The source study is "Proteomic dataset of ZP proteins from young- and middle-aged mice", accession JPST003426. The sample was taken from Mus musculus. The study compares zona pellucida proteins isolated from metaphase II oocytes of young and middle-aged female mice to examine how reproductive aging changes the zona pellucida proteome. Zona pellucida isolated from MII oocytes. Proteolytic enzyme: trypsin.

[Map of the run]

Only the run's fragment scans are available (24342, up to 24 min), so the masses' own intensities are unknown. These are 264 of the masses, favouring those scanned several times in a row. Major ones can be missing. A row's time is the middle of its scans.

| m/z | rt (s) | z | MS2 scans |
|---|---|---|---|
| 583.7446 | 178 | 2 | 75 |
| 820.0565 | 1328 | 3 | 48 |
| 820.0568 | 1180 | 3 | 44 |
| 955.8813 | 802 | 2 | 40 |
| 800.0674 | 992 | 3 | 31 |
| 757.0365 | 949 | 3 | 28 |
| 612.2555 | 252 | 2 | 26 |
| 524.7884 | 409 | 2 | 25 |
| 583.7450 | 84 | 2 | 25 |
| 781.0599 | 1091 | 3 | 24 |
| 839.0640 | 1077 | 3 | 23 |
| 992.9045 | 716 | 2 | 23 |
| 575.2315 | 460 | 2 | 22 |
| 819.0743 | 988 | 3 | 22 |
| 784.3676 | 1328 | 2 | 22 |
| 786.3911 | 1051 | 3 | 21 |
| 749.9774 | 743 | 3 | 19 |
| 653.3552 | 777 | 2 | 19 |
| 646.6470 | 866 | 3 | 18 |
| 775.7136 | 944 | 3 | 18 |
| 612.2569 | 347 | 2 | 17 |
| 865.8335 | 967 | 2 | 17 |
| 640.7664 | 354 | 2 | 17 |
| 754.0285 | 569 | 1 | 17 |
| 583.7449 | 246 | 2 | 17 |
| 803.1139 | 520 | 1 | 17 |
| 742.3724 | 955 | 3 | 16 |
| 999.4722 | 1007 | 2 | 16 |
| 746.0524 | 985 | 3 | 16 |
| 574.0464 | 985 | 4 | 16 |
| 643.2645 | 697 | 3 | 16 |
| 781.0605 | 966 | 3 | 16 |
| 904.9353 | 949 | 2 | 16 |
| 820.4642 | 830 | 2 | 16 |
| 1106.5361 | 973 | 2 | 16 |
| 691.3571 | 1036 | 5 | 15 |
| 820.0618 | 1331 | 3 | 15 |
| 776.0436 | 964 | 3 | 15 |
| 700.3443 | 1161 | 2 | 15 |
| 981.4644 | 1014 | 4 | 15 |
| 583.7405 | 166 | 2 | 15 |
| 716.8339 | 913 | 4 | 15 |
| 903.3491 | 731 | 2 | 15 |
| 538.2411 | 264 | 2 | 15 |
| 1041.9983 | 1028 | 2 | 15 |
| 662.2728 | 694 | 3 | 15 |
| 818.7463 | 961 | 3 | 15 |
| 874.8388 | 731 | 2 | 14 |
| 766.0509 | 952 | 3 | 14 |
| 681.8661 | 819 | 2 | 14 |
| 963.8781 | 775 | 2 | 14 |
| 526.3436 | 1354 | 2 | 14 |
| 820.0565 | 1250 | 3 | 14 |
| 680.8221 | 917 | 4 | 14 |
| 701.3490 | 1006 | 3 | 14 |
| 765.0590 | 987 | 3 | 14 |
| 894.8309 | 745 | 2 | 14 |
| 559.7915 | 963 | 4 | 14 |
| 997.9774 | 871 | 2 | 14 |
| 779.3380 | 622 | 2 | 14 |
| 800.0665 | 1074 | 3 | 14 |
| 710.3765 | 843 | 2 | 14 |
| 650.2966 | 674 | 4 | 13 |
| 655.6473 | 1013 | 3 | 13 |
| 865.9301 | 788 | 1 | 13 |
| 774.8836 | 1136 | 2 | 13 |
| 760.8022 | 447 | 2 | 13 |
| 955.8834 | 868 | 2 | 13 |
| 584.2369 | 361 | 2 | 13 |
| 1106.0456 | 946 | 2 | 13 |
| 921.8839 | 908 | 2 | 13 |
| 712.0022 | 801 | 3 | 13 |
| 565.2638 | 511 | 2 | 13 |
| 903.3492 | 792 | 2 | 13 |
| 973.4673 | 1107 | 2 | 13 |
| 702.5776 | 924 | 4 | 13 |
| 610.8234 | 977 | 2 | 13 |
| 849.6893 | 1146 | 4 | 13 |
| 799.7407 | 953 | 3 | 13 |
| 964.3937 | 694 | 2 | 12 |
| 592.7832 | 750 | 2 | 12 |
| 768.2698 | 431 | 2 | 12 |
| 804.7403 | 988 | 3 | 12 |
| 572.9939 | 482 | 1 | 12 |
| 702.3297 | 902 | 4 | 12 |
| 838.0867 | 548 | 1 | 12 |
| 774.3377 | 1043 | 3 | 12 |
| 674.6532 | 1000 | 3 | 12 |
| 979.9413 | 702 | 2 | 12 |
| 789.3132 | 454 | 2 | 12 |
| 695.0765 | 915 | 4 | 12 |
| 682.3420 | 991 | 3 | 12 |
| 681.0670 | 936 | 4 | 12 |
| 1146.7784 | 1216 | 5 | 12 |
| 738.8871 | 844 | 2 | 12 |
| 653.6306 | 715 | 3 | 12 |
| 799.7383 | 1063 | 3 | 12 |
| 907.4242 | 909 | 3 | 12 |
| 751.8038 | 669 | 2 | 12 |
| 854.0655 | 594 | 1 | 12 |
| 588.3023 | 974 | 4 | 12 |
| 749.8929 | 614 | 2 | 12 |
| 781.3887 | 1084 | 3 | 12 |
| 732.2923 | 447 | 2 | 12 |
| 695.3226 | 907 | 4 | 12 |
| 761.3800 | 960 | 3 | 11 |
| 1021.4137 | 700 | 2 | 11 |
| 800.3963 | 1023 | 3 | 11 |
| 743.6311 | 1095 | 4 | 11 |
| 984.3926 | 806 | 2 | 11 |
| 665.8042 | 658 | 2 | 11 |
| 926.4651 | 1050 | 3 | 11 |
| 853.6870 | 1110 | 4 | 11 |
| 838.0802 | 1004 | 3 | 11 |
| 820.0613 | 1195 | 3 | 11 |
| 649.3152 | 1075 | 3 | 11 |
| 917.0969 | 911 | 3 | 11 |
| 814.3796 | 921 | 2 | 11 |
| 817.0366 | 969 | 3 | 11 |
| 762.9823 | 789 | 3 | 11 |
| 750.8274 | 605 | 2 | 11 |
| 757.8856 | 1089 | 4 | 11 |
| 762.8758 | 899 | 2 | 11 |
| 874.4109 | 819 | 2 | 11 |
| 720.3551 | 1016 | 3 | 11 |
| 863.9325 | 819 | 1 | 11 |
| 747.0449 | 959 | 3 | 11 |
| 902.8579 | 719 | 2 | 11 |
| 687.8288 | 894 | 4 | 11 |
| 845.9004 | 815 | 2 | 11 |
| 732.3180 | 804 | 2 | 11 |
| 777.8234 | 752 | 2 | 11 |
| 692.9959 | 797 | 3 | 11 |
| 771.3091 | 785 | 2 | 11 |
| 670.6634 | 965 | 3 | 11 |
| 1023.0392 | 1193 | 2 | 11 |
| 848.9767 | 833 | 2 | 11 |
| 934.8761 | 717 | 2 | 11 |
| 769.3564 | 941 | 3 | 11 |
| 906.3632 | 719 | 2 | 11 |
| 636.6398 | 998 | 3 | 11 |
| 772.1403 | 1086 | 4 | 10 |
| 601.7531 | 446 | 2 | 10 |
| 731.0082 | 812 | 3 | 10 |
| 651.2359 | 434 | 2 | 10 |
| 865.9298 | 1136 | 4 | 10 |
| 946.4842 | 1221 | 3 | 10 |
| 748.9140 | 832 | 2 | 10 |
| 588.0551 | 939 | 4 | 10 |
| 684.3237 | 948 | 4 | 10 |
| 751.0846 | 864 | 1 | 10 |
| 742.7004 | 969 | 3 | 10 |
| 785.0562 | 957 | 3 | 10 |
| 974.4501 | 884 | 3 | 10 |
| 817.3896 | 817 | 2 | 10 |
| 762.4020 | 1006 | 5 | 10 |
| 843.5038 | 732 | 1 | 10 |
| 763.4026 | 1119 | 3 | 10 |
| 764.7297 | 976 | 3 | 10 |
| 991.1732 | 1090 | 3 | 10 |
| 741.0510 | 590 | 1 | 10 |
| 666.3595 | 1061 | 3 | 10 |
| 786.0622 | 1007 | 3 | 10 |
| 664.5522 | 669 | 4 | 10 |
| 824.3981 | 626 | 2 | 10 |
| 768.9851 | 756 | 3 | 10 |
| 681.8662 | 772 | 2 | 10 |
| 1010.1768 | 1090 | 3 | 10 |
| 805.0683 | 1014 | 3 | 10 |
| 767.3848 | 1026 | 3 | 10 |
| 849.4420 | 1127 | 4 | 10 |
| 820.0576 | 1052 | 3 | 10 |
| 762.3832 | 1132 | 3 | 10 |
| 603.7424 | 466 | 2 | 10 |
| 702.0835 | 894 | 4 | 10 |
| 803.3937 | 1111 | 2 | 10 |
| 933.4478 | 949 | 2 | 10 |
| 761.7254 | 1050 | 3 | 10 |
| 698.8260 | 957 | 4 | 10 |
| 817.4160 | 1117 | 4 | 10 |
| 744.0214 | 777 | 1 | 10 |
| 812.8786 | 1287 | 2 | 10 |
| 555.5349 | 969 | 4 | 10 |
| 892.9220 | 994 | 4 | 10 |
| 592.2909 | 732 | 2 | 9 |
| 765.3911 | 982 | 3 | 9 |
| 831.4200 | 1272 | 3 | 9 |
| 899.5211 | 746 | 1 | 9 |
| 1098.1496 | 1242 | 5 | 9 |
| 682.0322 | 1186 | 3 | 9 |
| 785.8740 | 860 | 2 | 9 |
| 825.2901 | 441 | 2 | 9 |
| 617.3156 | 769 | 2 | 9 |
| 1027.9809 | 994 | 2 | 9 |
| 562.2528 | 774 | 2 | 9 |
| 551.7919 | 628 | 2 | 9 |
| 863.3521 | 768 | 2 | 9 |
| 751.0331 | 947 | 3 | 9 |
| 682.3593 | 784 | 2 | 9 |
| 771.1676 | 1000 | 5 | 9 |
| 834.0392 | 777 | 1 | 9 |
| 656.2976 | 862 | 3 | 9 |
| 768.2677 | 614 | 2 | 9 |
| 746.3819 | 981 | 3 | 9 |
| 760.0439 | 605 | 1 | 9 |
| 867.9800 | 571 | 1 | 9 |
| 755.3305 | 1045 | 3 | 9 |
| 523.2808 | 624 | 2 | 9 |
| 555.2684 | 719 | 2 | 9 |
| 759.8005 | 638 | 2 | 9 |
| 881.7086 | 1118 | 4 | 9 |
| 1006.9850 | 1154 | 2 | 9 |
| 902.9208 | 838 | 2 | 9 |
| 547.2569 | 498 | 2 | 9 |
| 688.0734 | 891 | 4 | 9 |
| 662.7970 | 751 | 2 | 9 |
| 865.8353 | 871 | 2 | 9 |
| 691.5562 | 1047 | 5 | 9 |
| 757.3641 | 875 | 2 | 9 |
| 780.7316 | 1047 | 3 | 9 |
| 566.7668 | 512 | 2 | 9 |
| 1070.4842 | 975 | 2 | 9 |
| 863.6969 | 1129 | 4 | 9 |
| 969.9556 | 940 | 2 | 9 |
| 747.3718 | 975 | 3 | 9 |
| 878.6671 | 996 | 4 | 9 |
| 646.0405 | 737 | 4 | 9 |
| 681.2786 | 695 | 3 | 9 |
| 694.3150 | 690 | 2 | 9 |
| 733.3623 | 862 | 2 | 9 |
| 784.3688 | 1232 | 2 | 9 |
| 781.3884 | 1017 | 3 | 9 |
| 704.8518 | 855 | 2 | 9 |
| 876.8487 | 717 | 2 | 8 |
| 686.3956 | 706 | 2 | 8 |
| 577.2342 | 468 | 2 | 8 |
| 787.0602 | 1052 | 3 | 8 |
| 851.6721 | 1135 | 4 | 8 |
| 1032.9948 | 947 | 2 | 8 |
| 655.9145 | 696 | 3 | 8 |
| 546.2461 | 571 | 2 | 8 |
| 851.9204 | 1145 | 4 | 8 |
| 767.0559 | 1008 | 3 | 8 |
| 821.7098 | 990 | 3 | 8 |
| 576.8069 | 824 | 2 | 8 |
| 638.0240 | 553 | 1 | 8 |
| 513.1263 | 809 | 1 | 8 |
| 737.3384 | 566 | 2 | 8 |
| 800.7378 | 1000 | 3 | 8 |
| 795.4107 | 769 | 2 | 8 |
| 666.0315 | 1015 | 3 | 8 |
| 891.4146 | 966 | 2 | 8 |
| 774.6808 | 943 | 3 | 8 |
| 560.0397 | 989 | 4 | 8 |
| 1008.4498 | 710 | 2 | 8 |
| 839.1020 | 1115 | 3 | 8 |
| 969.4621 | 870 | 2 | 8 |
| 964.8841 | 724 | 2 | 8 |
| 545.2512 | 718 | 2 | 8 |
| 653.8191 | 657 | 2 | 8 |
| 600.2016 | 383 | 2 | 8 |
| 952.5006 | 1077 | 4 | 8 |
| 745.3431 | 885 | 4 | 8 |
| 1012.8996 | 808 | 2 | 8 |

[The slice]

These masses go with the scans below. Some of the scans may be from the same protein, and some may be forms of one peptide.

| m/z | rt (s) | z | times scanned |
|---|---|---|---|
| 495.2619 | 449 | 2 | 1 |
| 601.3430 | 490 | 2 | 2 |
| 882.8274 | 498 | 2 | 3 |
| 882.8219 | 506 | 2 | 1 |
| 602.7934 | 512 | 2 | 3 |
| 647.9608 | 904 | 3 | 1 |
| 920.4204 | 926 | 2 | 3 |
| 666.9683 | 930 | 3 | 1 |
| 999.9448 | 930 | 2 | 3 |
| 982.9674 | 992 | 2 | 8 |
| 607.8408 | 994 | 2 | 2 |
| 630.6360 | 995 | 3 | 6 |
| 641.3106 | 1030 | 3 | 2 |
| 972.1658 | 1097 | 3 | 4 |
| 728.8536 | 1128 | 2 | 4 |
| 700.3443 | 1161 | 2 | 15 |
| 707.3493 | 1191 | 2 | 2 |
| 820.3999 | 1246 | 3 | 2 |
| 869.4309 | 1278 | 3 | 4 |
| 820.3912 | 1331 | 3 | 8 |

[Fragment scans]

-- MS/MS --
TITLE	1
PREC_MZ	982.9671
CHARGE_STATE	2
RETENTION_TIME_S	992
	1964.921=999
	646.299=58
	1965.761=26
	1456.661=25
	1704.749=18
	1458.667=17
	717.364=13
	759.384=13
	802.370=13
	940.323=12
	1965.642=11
Ion assignments: 646.299 y5; 717.364 b6; 759.384 y6; 802.370 y13++; 1456.661 y12; 1964.921 p
Candidate: LFTFHADIC(+57.02)TLPDTE(+57.02)K (very low); alternatively LFTFHADIC(+57.02)TLPD(+57.02)TEK (very low)
The peaks do not settle the modification site.
From: Albumin (ALB, P02769, Bos taurus), a common contaminant, if the peptide is right

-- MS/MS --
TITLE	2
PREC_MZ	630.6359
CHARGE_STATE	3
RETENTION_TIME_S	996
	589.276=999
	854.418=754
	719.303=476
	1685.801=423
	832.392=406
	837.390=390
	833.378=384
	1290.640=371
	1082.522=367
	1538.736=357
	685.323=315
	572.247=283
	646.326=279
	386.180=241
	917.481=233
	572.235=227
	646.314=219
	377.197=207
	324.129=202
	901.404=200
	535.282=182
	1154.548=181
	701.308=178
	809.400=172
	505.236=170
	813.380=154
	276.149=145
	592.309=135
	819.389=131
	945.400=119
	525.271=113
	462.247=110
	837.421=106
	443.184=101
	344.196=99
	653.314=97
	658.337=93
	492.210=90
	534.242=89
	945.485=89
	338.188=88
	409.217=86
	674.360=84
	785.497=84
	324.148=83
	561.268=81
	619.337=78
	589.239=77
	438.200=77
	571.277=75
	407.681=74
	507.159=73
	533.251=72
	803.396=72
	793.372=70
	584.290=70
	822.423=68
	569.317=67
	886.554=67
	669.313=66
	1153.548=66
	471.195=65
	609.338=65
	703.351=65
Ion assignments: 276.149 y2; 324.129 int. HAD; 344.196 b3-H2O; 377.197 y3; 386.180 int. TFH; 471.195 int. FHAD; 571.277 y5-H2O; 572.247 y5-NH3; 589.276 y5; 646.326 b5; 685.323 y6-NH3; 832.392 b7; 917.481 a8; 945.485 b8
Candidate: LFTFHADIC(+57.02)T(-18.01)LPDTEK (low)
From: Albumin (ALB, P02769, Bos taurus), a common contaminant, if the peptide is right

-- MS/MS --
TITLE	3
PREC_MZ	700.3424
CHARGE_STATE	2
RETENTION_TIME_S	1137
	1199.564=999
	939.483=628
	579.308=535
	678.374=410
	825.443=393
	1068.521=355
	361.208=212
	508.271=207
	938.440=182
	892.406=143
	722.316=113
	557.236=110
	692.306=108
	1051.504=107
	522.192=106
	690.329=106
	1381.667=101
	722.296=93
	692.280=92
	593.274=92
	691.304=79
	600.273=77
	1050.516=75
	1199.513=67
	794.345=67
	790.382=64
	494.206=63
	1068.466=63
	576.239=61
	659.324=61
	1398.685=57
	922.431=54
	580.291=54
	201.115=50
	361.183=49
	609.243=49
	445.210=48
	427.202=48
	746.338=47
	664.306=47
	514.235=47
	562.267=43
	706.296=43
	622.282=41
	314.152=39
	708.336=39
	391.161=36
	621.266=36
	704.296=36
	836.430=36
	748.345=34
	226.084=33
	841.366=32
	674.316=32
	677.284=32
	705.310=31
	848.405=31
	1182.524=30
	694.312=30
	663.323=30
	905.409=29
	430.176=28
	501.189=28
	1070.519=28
Ion assignments: 314.152 b3-H2O; 361.183 int. NFV; 361.208 y3; 508.271 y4; 557.236 b5-H2O; 579.308 y5; 678.374 y6; 694.312 a6; 704.296 b6-H2O; 722.316 b6; 825.443 y7; 892.406 b8; 939.483 y8; 1050.516 y9-H2O; 1051.504 y9-NH3; 1068.521 y9; 1199.564 y10
Candidate: TVMENFVAFVDK (high)
From: Albumin (ALB, P02769, Bos taurus), a common contaminant

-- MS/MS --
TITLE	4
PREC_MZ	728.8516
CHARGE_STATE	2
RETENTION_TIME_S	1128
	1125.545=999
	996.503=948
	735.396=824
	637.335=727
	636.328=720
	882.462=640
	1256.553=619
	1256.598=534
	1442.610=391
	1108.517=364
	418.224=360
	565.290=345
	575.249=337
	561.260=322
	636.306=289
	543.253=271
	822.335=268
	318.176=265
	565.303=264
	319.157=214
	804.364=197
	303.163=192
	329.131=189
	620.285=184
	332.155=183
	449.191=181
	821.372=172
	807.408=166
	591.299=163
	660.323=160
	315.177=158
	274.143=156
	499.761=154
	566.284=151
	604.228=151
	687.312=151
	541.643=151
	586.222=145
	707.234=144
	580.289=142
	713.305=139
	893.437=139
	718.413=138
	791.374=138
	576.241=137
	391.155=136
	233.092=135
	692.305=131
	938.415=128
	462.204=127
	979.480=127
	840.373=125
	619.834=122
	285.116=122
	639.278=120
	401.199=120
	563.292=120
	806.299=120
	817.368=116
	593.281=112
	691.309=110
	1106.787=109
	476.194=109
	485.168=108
Compared with scan 3, this peptide measures about 57.02 Da heavier. Moved by the same mass: that scan's y3 to 418.224, y4 to 565.290, y5 to 636.328, y6 to 735.396, y7 to 882.462.
Ion assignments: 318.176 int. FVA; 319.157 y2; 332.155 b3; 391.155 int. ENF; 401.199 y3-NH3; 418.224 y3; 565.290 y4; 575.249 b5; 620.285 y10-NH3++; 636.328 y5; 735.396 y6; 821.372 b7; 882.462 y7; 979.480 y8-NH3; 996.503 y8; 1108.517 y9-NH3; 1125.545 y9; 1256.598 y10
Candidate: TVMENFVAFVD(+57.02)K (medium); alternatively TVMENFVAFVDK(+57.02) (very low)
The peaks do not settle the modification site.
From: Albumin (ALB, P02769, Bos taurus), a common contaminant, if the peptide is right

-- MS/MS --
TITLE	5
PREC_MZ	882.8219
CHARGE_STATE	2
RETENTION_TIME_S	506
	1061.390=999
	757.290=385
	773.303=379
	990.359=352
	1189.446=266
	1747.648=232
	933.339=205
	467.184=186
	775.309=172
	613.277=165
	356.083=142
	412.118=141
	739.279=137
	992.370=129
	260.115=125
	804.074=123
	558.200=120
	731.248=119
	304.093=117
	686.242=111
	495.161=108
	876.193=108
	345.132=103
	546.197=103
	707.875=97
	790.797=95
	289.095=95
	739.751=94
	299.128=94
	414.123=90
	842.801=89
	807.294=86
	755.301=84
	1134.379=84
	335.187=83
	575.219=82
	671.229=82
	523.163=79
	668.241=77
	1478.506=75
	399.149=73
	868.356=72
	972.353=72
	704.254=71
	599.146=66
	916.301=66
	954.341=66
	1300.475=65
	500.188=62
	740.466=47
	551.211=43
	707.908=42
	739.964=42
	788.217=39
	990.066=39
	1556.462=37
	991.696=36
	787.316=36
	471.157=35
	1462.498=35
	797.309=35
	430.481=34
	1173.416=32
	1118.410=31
Ion assignments: 289.095 int. C(+57.02)Q; 335.187 y3; 467.184 y7++; 558.200 b4-H2O; 613.277 y5; 686.242 b5-H2O; 704.254 b5; 739.279 y12++; 755.301 y6-H2O; 757.290 b6-H2O; 773.303 y6; 775.309 b6; 916.301 y7-NH3; 933.339 y7; 972.353 y8-H2O; 990.359 y8; 992.370 b8; 1061.390 y9; 1134.379 b9-H2O; 1189.446 y10; 1300.475 y11-NH3
Candidate: (+57.02)-ETC(+57.02)QQAGC(+57.02)C(+57.02)YDSTK (low); alternatively E(+57.02)TC(+57.02)QQAGC(+57.02)C(+57.02)YDSTK (very low)
The peaks do not settle the modification site.
From: Zona pellucida sperm-binding protein 1 (Zp1, Q62005), if the peptide is right

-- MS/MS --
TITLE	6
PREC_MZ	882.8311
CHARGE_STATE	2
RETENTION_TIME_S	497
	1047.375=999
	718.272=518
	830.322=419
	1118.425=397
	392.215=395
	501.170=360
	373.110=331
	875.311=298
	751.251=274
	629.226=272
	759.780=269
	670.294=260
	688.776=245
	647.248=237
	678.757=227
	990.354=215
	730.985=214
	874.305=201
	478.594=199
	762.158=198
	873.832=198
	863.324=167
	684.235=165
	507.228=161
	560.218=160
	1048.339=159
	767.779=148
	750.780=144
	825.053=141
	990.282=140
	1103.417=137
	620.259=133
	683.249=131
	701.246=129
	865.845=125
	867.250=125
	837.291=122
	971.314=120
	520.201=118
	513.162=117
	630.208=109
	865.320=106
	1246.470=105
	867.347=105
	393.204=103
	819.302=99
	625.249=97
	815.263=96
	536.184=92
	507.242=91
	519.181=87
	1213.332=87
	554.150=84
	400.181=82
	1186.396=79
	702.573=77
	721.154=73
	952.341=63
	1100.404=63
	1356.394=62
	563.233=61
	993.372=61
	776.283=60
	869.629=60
Ion assignments: 373.110 b3-H2O; 501.170 b4-H2O; 507.242 y4; 519.181 b4; 629.226 b5-H2O; 630.208 b5-NH3; 647.248 b5; 670.294 y5; 678.757 y11-H2O++; 701.246 b6-NH3; 718.272 b6; 767.779 y12++; 830.322 y6; 873.832 p-H2O++; 874.305 p-NH3++; 990.354 y7; 1047.375 y8; 1100.404 y9-H2O; 1118.425 y9; 1246.470 y10
Candidate: ETC(+57.02)QQAGC(+57.02)C(+57.02)YD(+57.02)STK (low); alternatively ETC(+57.02)QQAGC(+57.02)C(+57.02)YDSTK(+57.02) (very low)
The peaks do not settle the modification site.
From: Zona pellucida sperm-binding protein 1 (Zp1, Q62005), if the peptide is right

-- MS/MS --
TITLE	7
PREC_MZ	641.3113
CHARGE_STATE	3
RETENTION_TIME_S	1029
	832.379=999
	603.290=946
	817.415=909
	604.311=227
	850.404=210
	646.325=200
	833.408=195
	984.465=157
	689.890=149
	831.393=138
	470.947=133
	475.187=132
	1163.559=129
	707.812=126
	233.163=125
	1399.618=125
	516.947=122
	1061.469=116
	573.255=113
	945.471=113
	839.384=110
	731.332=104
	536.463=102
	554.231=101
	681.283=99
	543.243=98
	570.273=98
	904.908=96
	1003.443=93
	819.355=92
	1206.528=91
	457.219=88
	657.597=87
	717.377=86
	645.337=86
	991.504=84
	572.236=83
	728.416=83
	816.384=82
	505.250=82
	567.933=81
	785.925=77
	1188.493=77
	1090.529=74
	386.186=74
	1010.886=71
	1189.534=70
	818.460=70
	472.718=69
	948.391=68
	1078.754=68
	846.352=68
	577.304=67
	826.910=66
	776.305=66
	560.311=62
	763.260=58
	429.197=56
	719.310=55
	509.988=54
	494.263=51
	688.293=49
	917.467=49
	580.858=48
Ion assignments: -
Candidate: no peptide assigned

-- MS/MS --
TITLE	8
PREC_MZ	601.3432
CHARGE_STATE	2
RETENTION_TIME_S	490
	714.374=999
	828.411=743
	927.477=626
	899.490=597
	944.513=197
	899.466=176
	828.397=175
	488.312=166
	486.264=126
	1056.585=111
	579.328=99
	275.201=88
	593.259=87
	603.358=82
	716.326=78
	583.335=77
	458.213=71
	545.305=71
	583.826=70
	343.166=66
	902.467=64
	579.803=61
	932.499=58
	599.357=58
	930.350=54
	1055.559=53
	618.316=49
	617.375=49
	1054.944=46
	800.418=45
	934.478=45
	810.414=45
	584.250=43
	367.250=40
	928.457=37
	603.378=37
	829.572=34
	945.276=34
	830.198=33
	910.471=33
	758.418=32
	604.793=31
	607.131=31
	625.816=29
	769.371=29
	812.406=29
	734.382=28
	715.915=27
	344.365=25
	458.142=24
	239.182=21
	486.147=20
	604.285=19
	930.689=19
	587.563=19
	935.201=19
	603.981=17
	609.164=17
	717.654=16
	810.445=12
Ion assignments: 275.201 y2; 486.264 b4; 488.312 y4; 599.357 b5; 603.358 y5; 714.374 b6; 800.418 a7; 810.414 b7-H2O; 828.411 b7; 899.490 a8; 910.471 b8-NH3; 927.477 b8; 932.499 y8; 1055.559 b9
Candidate: LRSEIDNVKK (high)
From: Keratin, type II cytoskeletal 1 (KRT1, P04264, Homo sapiens) (or a close relative), a common contaminant

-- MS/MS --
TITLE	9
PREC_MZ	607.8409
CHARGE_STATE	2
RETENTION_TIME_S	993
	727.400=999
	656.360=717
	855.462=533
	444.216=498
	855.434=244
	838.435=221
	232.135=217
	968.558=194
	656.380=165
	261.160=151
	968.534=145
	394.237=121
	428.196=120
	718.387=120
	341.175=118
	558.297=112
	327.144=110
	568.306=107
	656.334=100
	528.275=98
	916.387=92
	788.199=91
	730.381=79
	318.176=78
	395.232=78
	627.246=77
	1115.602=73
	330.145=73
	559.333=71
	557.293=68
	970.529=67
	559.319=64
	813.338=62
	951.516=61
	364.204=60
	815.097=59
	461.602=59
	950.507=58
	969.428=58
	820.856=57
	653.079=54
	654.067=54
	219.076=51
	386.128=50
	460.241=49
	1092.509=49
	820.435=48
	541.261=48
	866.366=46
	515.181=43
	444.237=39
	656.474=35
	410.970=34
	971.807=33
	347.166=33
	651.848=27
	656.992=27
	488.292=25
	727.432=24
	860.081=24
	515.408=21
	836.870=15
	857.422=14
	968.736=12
Ion assignments: 232.135 y2; 330.145 y3-NH3; 347.166 y3; 364.204 y7++; 444.216 y4; 488.292 b4; 557.293 y5; 559.319 b5; 656.380 y6; 727.400 y7; 838.435 y8-NH3; 855.462 y8; 951.516 y9-NH3; 968.558 y9; 1115.602 y10
Candidate: VFIQAVLPN(+0.98)GR (high)
From: Zona pellucida sperm-binding protein 1 (Zp1, Q62005)

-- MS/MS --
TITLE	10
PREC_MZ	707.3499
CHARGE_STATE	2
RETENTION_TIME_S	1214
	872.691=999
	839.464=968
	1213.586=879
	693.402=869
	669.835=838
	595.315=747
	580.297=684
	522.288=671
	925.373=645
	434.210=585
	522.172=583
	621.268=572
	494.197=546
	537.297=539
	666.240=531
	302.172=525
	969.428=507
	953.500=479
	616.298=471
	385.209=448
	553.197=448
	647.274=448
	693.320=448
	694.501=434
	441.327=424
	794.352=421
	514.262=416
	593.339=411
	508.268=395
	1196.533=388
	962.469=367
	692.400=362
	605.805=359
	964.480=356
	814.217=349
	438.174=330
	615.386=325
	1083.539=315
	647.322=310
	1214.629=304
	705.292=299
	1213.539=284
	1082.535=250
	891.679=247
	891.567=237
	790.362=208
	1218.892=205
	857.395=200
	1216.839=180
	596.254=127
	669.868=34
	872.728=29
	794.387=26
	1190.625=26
Ion assignments: -
Candidate: no reliable match

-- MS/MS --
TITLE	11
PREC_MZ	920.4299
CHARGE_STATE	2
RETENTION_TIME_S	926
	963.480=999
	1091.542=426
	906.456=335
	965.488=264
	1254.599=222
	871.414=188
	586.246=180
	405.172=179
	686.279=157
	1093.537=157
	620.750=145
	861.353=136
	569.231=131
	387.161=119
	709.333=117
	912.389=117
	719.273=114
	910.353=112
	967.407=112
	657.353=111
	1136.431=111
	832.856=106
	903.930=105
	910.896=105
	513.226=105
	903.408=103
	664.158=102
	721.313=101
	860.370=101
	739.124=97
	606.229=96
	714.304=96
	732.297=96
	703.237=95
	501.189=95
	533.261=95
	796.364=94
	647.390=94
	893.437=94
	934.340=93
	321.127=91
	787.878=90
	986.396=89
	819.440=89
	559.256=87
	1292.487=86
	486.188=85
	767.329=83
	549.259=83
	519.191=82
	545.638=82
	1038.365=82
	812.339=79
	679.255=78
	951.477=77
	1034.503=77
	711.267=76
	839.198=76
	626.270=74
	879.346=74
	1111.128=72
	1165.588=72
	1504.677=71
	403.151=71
Ion assignments: 405.172 b4-H2O; 586.246 b5; 647.390 y5; 709.333 y11++; 796.364 y13++; 819.440 y6; 906.456 y7; 963.480 y8; 1091.542 y9; 1254.599 y10; 1504.677 y12
Candidate: TFSSYYQGSD(+57.02)YPLVR (medium)
From: Zona pellucida sperm-binding protein 1 (Zp1, Q62005), if the peptide is right

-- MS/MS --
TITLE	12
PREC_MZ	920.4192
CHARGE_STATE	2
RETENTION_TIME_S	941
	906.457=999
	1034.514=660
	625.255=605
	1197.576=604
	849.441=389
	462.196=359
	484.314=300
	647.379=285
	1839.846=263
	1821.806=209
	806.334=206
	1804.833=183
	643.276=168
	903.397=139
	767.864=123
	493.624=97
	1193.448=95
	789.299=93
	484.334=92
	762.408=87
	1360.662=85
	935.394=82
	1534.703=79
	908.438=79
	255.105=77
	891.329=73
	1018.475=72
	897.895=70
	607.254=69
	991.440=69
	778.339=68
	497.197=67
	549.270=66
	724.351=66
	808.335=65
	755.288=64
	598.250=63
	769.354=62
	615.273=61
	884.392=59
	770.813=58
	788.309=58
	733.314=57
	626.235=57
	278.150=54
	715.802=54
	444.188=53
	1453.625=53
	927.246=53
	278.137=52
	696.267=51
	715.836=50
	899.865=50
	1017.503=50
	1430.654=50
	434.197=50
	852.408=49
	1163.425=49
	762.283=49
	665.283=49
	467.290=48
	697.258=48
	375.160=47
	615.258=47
Ion assignments: 278.150 a2; 375.160 b3-H2O; 462.196 b4-H2O; 467.290 y4-NH3; 484.334 y4; 615.273 a5; 625.255 b5-H2O; 643.276 b5; 647.379 y5; 715.836 y12-NH3++; 724.351 y12++; 762.408 y6; 767.864 y13++; 778.339 a6; 788.309 b6-H2O; 806.334 b6; 849.441 y7; 906.457 y8; 1017.503 y9-NH3; 1034.514 y9; 1193.448 b10; 1197.576 y10; 1360.662 y11; 1430.654 y12-NH3; 1534.703 y13; 1839.846 p
Candidate: (+57.02)-TFSSYYQGSDYPLVR (medium)
From: Zona pellucida sperm-binding protein 1 (Zp1, Q62005), if the peptide is right

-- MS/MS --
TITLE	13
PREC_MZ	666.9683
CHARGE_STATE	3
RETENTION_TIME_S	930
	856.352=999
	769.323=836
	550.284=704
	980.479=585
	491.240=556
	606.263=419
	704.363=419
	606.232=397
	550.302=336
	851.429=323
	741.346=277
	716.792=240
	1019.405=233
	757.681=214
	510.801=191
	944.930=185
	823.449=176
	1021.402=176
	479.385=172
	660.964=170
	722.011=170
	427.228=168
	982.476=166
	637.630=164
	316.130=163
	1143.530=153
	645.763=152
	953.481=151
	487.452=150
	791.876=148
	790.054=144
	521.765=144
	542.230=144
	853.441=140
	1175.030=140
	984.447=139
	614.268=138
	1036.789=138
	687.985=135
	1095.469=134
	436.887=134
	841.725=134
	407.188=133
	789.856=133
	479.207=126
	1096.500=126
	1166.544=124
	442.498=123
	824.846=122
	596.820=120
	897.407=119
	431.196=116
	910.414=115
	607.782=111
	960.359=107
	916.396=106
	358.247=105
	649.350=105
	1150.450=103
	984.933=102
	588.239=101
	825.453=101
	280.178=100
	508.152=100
Ion assignments: 280.178 a2; 491.240 y4; 550.302 b4; 588.239 y5-H2O; 606.263 y5; 660.964 p-H2O+++; 704.363 b6; 716.792 y12-NH3++; 769.323 y6; 851.429 b7; 856.352 y7; 980.479 b8; 1019.405 y8; 1143.530 b9
Candidate: (+57.02)-LHLEPGFEYSYDC(+57.02)GVR (very low); alternatively LH(+57.02)LEPGFEYSYDC(+57.02)GVR (very low); alternatively LHLE(+57.02)PGFEYSYDC(+57.02)GVR (very low)
The peaks do not settle the modification site.
From: Zona pellucida sperm-binding protein 1 (Zp1, Q62005), if the peptide is right

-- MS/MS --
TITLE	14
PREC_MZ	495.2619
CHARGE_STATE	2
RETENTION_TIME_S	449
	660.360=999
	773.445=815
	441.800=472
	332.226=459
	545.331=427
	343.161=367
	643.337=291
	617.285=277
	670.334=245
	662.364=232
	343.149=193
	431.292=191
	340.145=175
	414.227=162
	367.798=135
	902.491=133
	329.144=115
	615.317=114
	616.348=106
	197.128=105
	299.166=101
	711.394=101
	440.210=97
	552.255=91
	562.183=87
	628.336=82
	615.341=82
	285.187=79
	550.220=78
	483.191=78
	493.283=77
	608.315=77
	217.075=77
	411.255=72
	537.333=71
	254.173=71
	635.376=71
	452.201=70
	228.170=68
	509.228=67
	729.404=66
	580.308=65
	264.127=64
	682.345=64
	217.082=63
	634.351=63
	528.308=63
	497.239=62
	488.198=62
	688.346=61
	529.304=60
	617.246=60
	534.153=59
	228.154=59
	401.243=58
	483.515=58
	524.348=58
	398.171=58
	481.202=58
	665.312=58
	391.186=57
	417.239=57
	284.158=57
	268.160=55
Ion assignments: 217.082 b2; 329.144 int. DNV; 332.226 y2; 343.161 int. IDN; 431.292 y3; 528.308 y4-NH3; 545.331 y4; 643.337 y5-NH3; 660.360 y5; 773.445 y6; 902.491 y7
Candidate: SEIDNVK(+57.02)K (medium); alternatively SEIDNVKK(+57.02) (very low)
The peaks do not settle the modification site.
From: Keratin, type II cytoskeletal 1 (KRT1, P04264, Homo sapiens) (or a close relative), a common contaminant, if the peptide is right

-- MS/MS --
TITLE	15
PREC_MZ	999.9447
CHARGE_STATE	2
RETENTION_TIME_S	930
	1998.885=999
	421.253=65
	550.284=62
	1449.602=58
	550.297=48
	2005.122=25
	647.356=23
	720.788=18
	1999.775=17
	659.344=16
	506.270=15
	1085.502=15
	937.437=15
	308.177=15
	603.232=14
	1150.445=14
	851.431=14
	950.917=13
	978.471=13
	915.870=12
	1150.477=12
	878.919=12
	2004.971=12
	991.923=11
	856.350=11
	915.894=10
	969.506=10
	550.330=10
Ion assignments: 308.177 b2; 421.253 b3; 550.297 b4; 647.356 b5; 851.431 b7; 856.350 y7; 1449.602 y12; 1998.885 p
Candidate: (+57.02)-LHLEPGFEYSYDC(+57.02)GVR (very low); alternatively LH(+57.02)LEPGFEYSYDC(+57.02)GVR (very low)
The peaks do not settle the modification site.
From: Zona pellucida sperm-binding protein 1 (Zp1, Q62005), if the peptide is right

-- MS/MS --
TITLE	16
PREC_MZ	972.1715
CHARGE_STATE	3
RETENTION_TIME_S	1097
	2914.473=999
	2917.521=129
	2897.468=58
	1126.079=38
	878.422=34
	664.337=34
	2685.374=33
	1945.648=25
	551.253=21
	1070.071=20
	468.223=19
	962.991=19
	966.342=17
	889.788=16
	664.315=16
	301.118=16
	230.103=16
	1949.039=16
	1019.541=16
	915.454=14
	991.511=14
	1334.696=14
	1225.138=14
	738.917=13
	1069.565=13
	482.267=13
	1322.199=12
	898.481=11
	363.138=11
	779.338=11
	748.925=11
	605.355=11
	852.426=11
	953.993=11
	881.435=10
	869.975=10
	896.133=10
Ion assignments: 551.253 b5; 664.337 b6; 738.917 y13-H2O++; 869.975 y15++; 898.481 y16++; 953.993 y17-H2O++; 962.991 y17++; 1019.541 y18++; 1126.079 y20++
Candidate: LGEHNINVLEGN(+0.98)EQFIDAANIIKHPK (very low); alternatively LGEHNINVLEGNEQFIDAAN(+0.98)IIKHPK (very low); alternatively LGEHNINVLEGNEQ(+0.98)FIDAANIIKHPK (very low)
The peaks do not settle the modification site.
From: trypsin (Try10, Q792Z1), if the peptide is right

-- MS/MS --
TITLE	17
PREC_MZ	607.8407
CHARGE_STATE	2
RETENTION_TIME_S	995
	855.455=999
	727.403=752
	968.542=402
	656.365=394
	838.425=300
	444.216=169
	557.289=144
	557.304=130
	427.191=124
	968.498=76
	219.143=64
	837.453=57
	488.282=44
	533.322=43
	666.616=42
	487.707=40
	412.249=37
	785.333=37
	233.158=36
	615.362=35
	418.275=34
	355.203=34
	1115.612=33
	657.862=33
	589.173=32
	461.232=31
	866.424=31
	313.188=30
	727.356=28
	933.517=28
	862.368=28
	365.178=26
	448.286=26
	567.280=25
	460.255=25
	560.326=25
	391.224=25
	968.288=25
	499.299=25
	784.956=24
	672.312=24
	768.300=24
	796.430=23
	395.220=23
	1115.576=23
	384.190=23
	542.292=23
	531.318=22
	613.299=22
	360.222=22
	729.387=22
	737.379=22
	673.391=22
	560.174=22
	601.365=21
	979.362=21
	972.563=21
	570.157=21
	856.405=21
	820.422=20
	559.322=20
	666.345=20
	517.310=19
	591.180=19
Same precursor as scan 9 and at about the same time. Recurring here: scan 9's b5, y4, y5, y6, y7, y8, y9 and y10.
Ion assignments: 219.143 a2; 360.222 b3; 412.249 int. IQAV; 427.191 y4-NH3; 444.216 y4; 488.282 b4; 542.292 b5-NH3; 557.304 y5; 559.322 b5; 656.365 y6; 727.403 y7; 838.425 y8-NH3; 855.455 y8; 968.542 y9; 1115.612 y10
Candidate: VFIQAVLPN(+0.98)GR (fairly high)
From: Zona pellucida sperm-binding protein 1 (Zp1, Q62005)

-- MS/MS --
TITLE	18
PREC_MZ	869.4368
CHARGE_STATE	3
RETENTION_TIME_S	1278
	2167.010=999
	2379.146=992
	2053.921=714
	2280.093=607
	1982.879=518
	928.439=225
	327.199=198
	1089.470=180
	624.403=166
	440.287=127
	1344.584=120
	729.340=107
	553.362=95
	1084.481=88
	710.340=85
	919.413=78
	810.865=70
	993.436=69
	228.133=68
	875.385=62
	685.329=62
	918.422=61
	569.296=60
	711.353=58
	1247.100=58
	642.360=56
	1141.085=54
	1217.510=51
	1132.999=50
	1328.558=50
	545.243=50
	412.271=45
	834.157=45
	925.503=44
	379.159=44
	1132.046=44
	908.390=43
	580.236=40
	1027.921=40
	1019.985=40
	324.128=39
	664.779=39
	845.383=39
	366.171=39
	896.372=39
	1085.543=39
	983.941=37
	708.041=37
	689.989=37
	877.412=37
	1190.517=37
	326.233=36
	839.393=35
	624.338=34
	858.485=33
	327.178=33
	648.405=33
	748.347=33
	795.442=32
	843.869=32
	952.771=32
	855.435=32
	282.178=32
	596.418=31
Ion assignments: -
Candidate: not identified

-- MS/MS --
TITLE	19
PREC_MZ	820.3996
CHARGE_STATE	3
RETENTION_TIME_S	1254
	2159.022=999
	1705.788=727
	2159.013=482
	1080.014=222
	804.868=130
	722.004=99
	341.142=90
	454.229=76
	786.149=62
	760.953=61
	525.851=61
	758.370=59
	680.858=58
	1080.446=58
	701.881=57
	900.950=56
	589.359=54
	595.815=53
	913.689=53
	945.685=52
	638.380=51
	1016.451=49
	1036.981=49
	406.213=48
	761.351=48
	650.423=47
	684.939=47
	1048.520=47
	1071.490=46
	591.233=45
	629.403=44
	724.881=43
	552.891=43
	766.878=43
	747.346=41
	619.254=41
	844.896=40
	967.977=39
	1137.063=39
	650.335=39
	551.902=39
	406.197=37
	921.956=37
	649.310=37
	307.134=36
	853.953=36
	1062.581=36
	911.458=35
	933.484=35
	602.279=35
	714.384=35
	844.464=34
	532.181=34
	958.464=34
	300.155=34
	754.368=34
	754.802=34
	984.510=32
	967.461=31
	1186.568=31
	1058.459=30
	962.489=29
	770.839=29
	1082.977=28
Ion assignments: -
Candidate: no reliable match

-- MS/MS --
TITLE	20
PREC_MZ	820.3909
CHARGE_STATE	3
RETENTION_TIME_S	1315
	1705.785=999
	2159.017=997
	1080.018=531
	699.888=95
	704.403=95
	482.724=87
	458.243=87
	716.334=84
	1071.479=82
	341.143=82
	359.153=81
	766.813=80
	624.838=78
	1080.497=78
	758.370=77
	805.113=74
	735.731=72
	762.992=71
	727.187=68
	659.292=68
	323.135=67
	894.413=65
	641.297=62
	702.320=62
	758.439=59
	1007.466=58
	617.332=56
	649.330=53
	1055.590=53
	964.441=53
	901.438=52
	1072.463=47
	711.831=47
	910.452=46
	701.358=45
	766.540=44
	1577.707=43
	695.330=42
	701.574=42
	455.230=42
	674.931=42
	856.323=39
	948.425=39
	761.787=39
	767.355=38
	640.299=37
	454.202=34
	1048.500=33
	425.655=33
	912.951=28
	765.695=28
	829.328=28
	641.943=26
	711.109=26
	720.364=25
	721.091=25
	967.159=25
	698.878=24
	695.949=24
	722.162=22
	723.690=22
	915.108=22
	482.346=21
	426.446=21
Ion assignments: -
Candidate: not identified

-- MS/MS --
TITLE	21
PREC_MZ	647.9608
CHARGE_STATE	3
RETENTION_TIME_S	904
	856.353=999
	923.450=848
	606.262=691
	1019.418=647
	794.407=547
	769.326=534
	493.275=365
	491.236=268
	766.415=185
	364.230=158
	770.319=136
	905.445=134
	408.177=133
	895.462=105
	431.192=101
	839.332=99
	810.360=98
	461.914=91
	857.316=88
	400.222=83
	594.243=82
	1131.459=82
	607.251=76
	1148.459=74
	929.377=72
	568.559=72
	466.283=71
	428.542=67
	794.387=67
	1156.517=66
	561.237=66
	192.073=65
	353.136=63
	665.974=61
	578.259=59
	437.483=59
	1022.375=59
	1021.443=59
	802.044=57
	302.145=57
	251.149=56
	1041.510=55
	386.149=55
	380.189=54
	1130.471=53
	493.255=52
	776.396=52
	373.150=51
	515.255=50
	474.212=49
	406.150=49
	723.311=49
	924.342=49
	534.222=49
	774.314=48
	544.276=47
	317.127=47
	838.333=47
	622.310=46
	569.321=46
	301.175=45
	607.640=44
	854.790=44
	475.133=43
Ion assignments: 251.149 b2; 317.127 int. C(+57.02)GV; 364.230 b3; 380.189 int. HLE; 431.192 int. EPGF; 474.212 y4-NH3; 491.236 y4; 493.275 b4; 606.262 y5; 766.415 a7; 769.326 y6; 776.396 b7-H2O; 794.407 b7; 838.333 y7-H2O; 839.332 y7-NH3; 856.353 y7; 895.462 a8; 905.445 b8-H2O; 923.450 b8; 1019.418 y8; 1148.459 y9
Candidate: LHLEPGFEYSYDC(+57.02)GVR (high)
From: Zona pellucida sperm-binding protein 1 (Zp1, Q62005)

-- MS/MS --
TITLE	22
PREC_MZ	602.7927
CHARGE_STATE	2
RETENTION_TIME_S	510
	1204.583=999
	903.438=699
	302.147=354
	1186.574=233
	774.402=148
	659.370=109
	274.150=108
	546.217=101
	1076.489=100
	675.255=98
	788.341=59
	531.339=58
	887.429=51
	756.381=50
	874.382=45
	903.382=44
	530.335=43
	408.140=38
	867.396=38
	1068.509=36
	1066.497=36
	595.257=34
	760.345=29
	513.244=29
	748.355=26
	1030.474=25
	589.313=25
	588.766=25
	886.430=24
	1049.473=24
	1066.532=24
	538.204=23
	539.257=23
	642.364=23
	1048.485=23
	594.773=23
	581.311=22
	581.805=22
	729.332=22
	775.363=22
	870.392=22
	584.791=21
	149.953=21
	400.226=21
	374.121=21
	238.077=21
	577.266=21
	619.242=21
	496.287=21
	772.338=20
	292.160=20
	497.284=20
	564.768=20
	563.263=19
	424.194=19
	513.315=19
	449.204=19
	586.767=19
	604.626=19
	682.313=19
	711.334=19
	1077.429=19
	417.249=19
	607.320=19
Ion assignments: 400.226 y4-H2O; 563.263 b4; 756.381 y7; 903.438 y8; 1030.474 b9; 1204.583 p
Candidate: LM(+57.02)FNSHGSVR (very low); alternatively (+57.02)-LMFNSHGSVR (very low)
The peaks do not settle the modification site.
From: N-acetylglucosamine-6-sulfatase (Gns, Q8BFR4), if the peptide is right

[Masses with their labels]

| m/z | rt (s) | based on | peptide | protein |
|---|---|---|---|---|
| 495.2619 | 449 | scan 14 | SEIDNVK(+57.02)K (uncertain) | KRT1 of Homo sapiens (or a close relative), a contaminant, if the peptide is right |
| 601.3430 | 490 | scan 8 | LRSEIDNVKK | KRT1 of Homo sapiens (or a close relative), a contaminant |
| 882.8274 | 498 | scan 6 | ETC(+57.02)QQAGC(+57.02)C(+57.02)YD(+57.02)STK (only a guess) | Zp1, if the peptide is right |
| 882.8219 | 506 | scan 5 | (+57.02)-ETC(+57.02)QQAGC(+57.02)C(+57.02)YDSTK (only a guess) | Zp1, if the peptide is right |
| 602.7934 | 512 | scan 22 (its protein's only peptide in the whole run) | LM(+57.02)FNSHGSVR (only a guess) | Gns, if the peptide is right (rests on one peptide) |
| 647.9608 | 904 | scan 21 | LHLEPGFEYSYDC(+57.02)GVR | Zp1 |
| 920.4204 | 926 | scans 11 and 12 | TFSSYYQGSD(+57.02)YPLVR (uncertain) | Zp1, if the peptide is right |
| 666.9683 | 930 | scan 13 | (+57.02)-LHLEPGFEYSYDC(+57.02)GVR (only a guess) | Zp1, if the peptide is right |
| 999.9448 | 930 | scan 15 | (+57.02)-LHLEPGFEYSYDC(+57.02)GVR (only a guess) | Zp1, if the peptide is right |
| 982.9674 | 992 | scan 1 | LFTFHADIC(+57.02)TLPDTE(+57.02)K (only a guess) | ALB of Bos taurus, a contaminant, if the peptide is right |
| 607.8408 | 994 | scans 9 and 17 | VFIQAVLPN(+0.98)GR | Zp1 |
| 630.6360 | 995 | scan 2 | LFTFHADIC(+57.02)T(-18.01)LPDTEK (only a guess) | ALB of Bos taurus, a contaminant, if the peptide is right |
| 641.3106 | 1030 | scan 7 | no label | - |
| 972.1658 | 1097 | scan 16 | LGEHNINVLEGN(+0.98)EQFIDAANIIKHPK (only a guess) | Try10, if the peptide is right |
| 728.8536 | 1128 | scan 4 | TVMENFVAFVD(+57.02)K (uncertain) | ALB of Bos taurus, a contaminant, if the peptide is right |
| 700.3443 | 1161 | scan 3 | TVMENFVAFVDK | ALB of Bos taurus, a contaminant |
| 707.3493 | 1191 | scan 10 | no label | - |
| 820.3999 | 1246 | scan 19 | no label | - |
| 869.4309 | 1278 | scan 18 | no label | - |
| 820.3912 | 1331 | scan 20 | no label | - |

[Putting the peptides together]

- Scans 9, 17 and 21: 2 peptides of Zona pellucida sperm-binding protein 1 (Zp1, Q62005). These scans cover residues 23-38 and 106-116 of its 623 residues. Scans 5, 6, 11, 12, 13 and 15 may belong here too.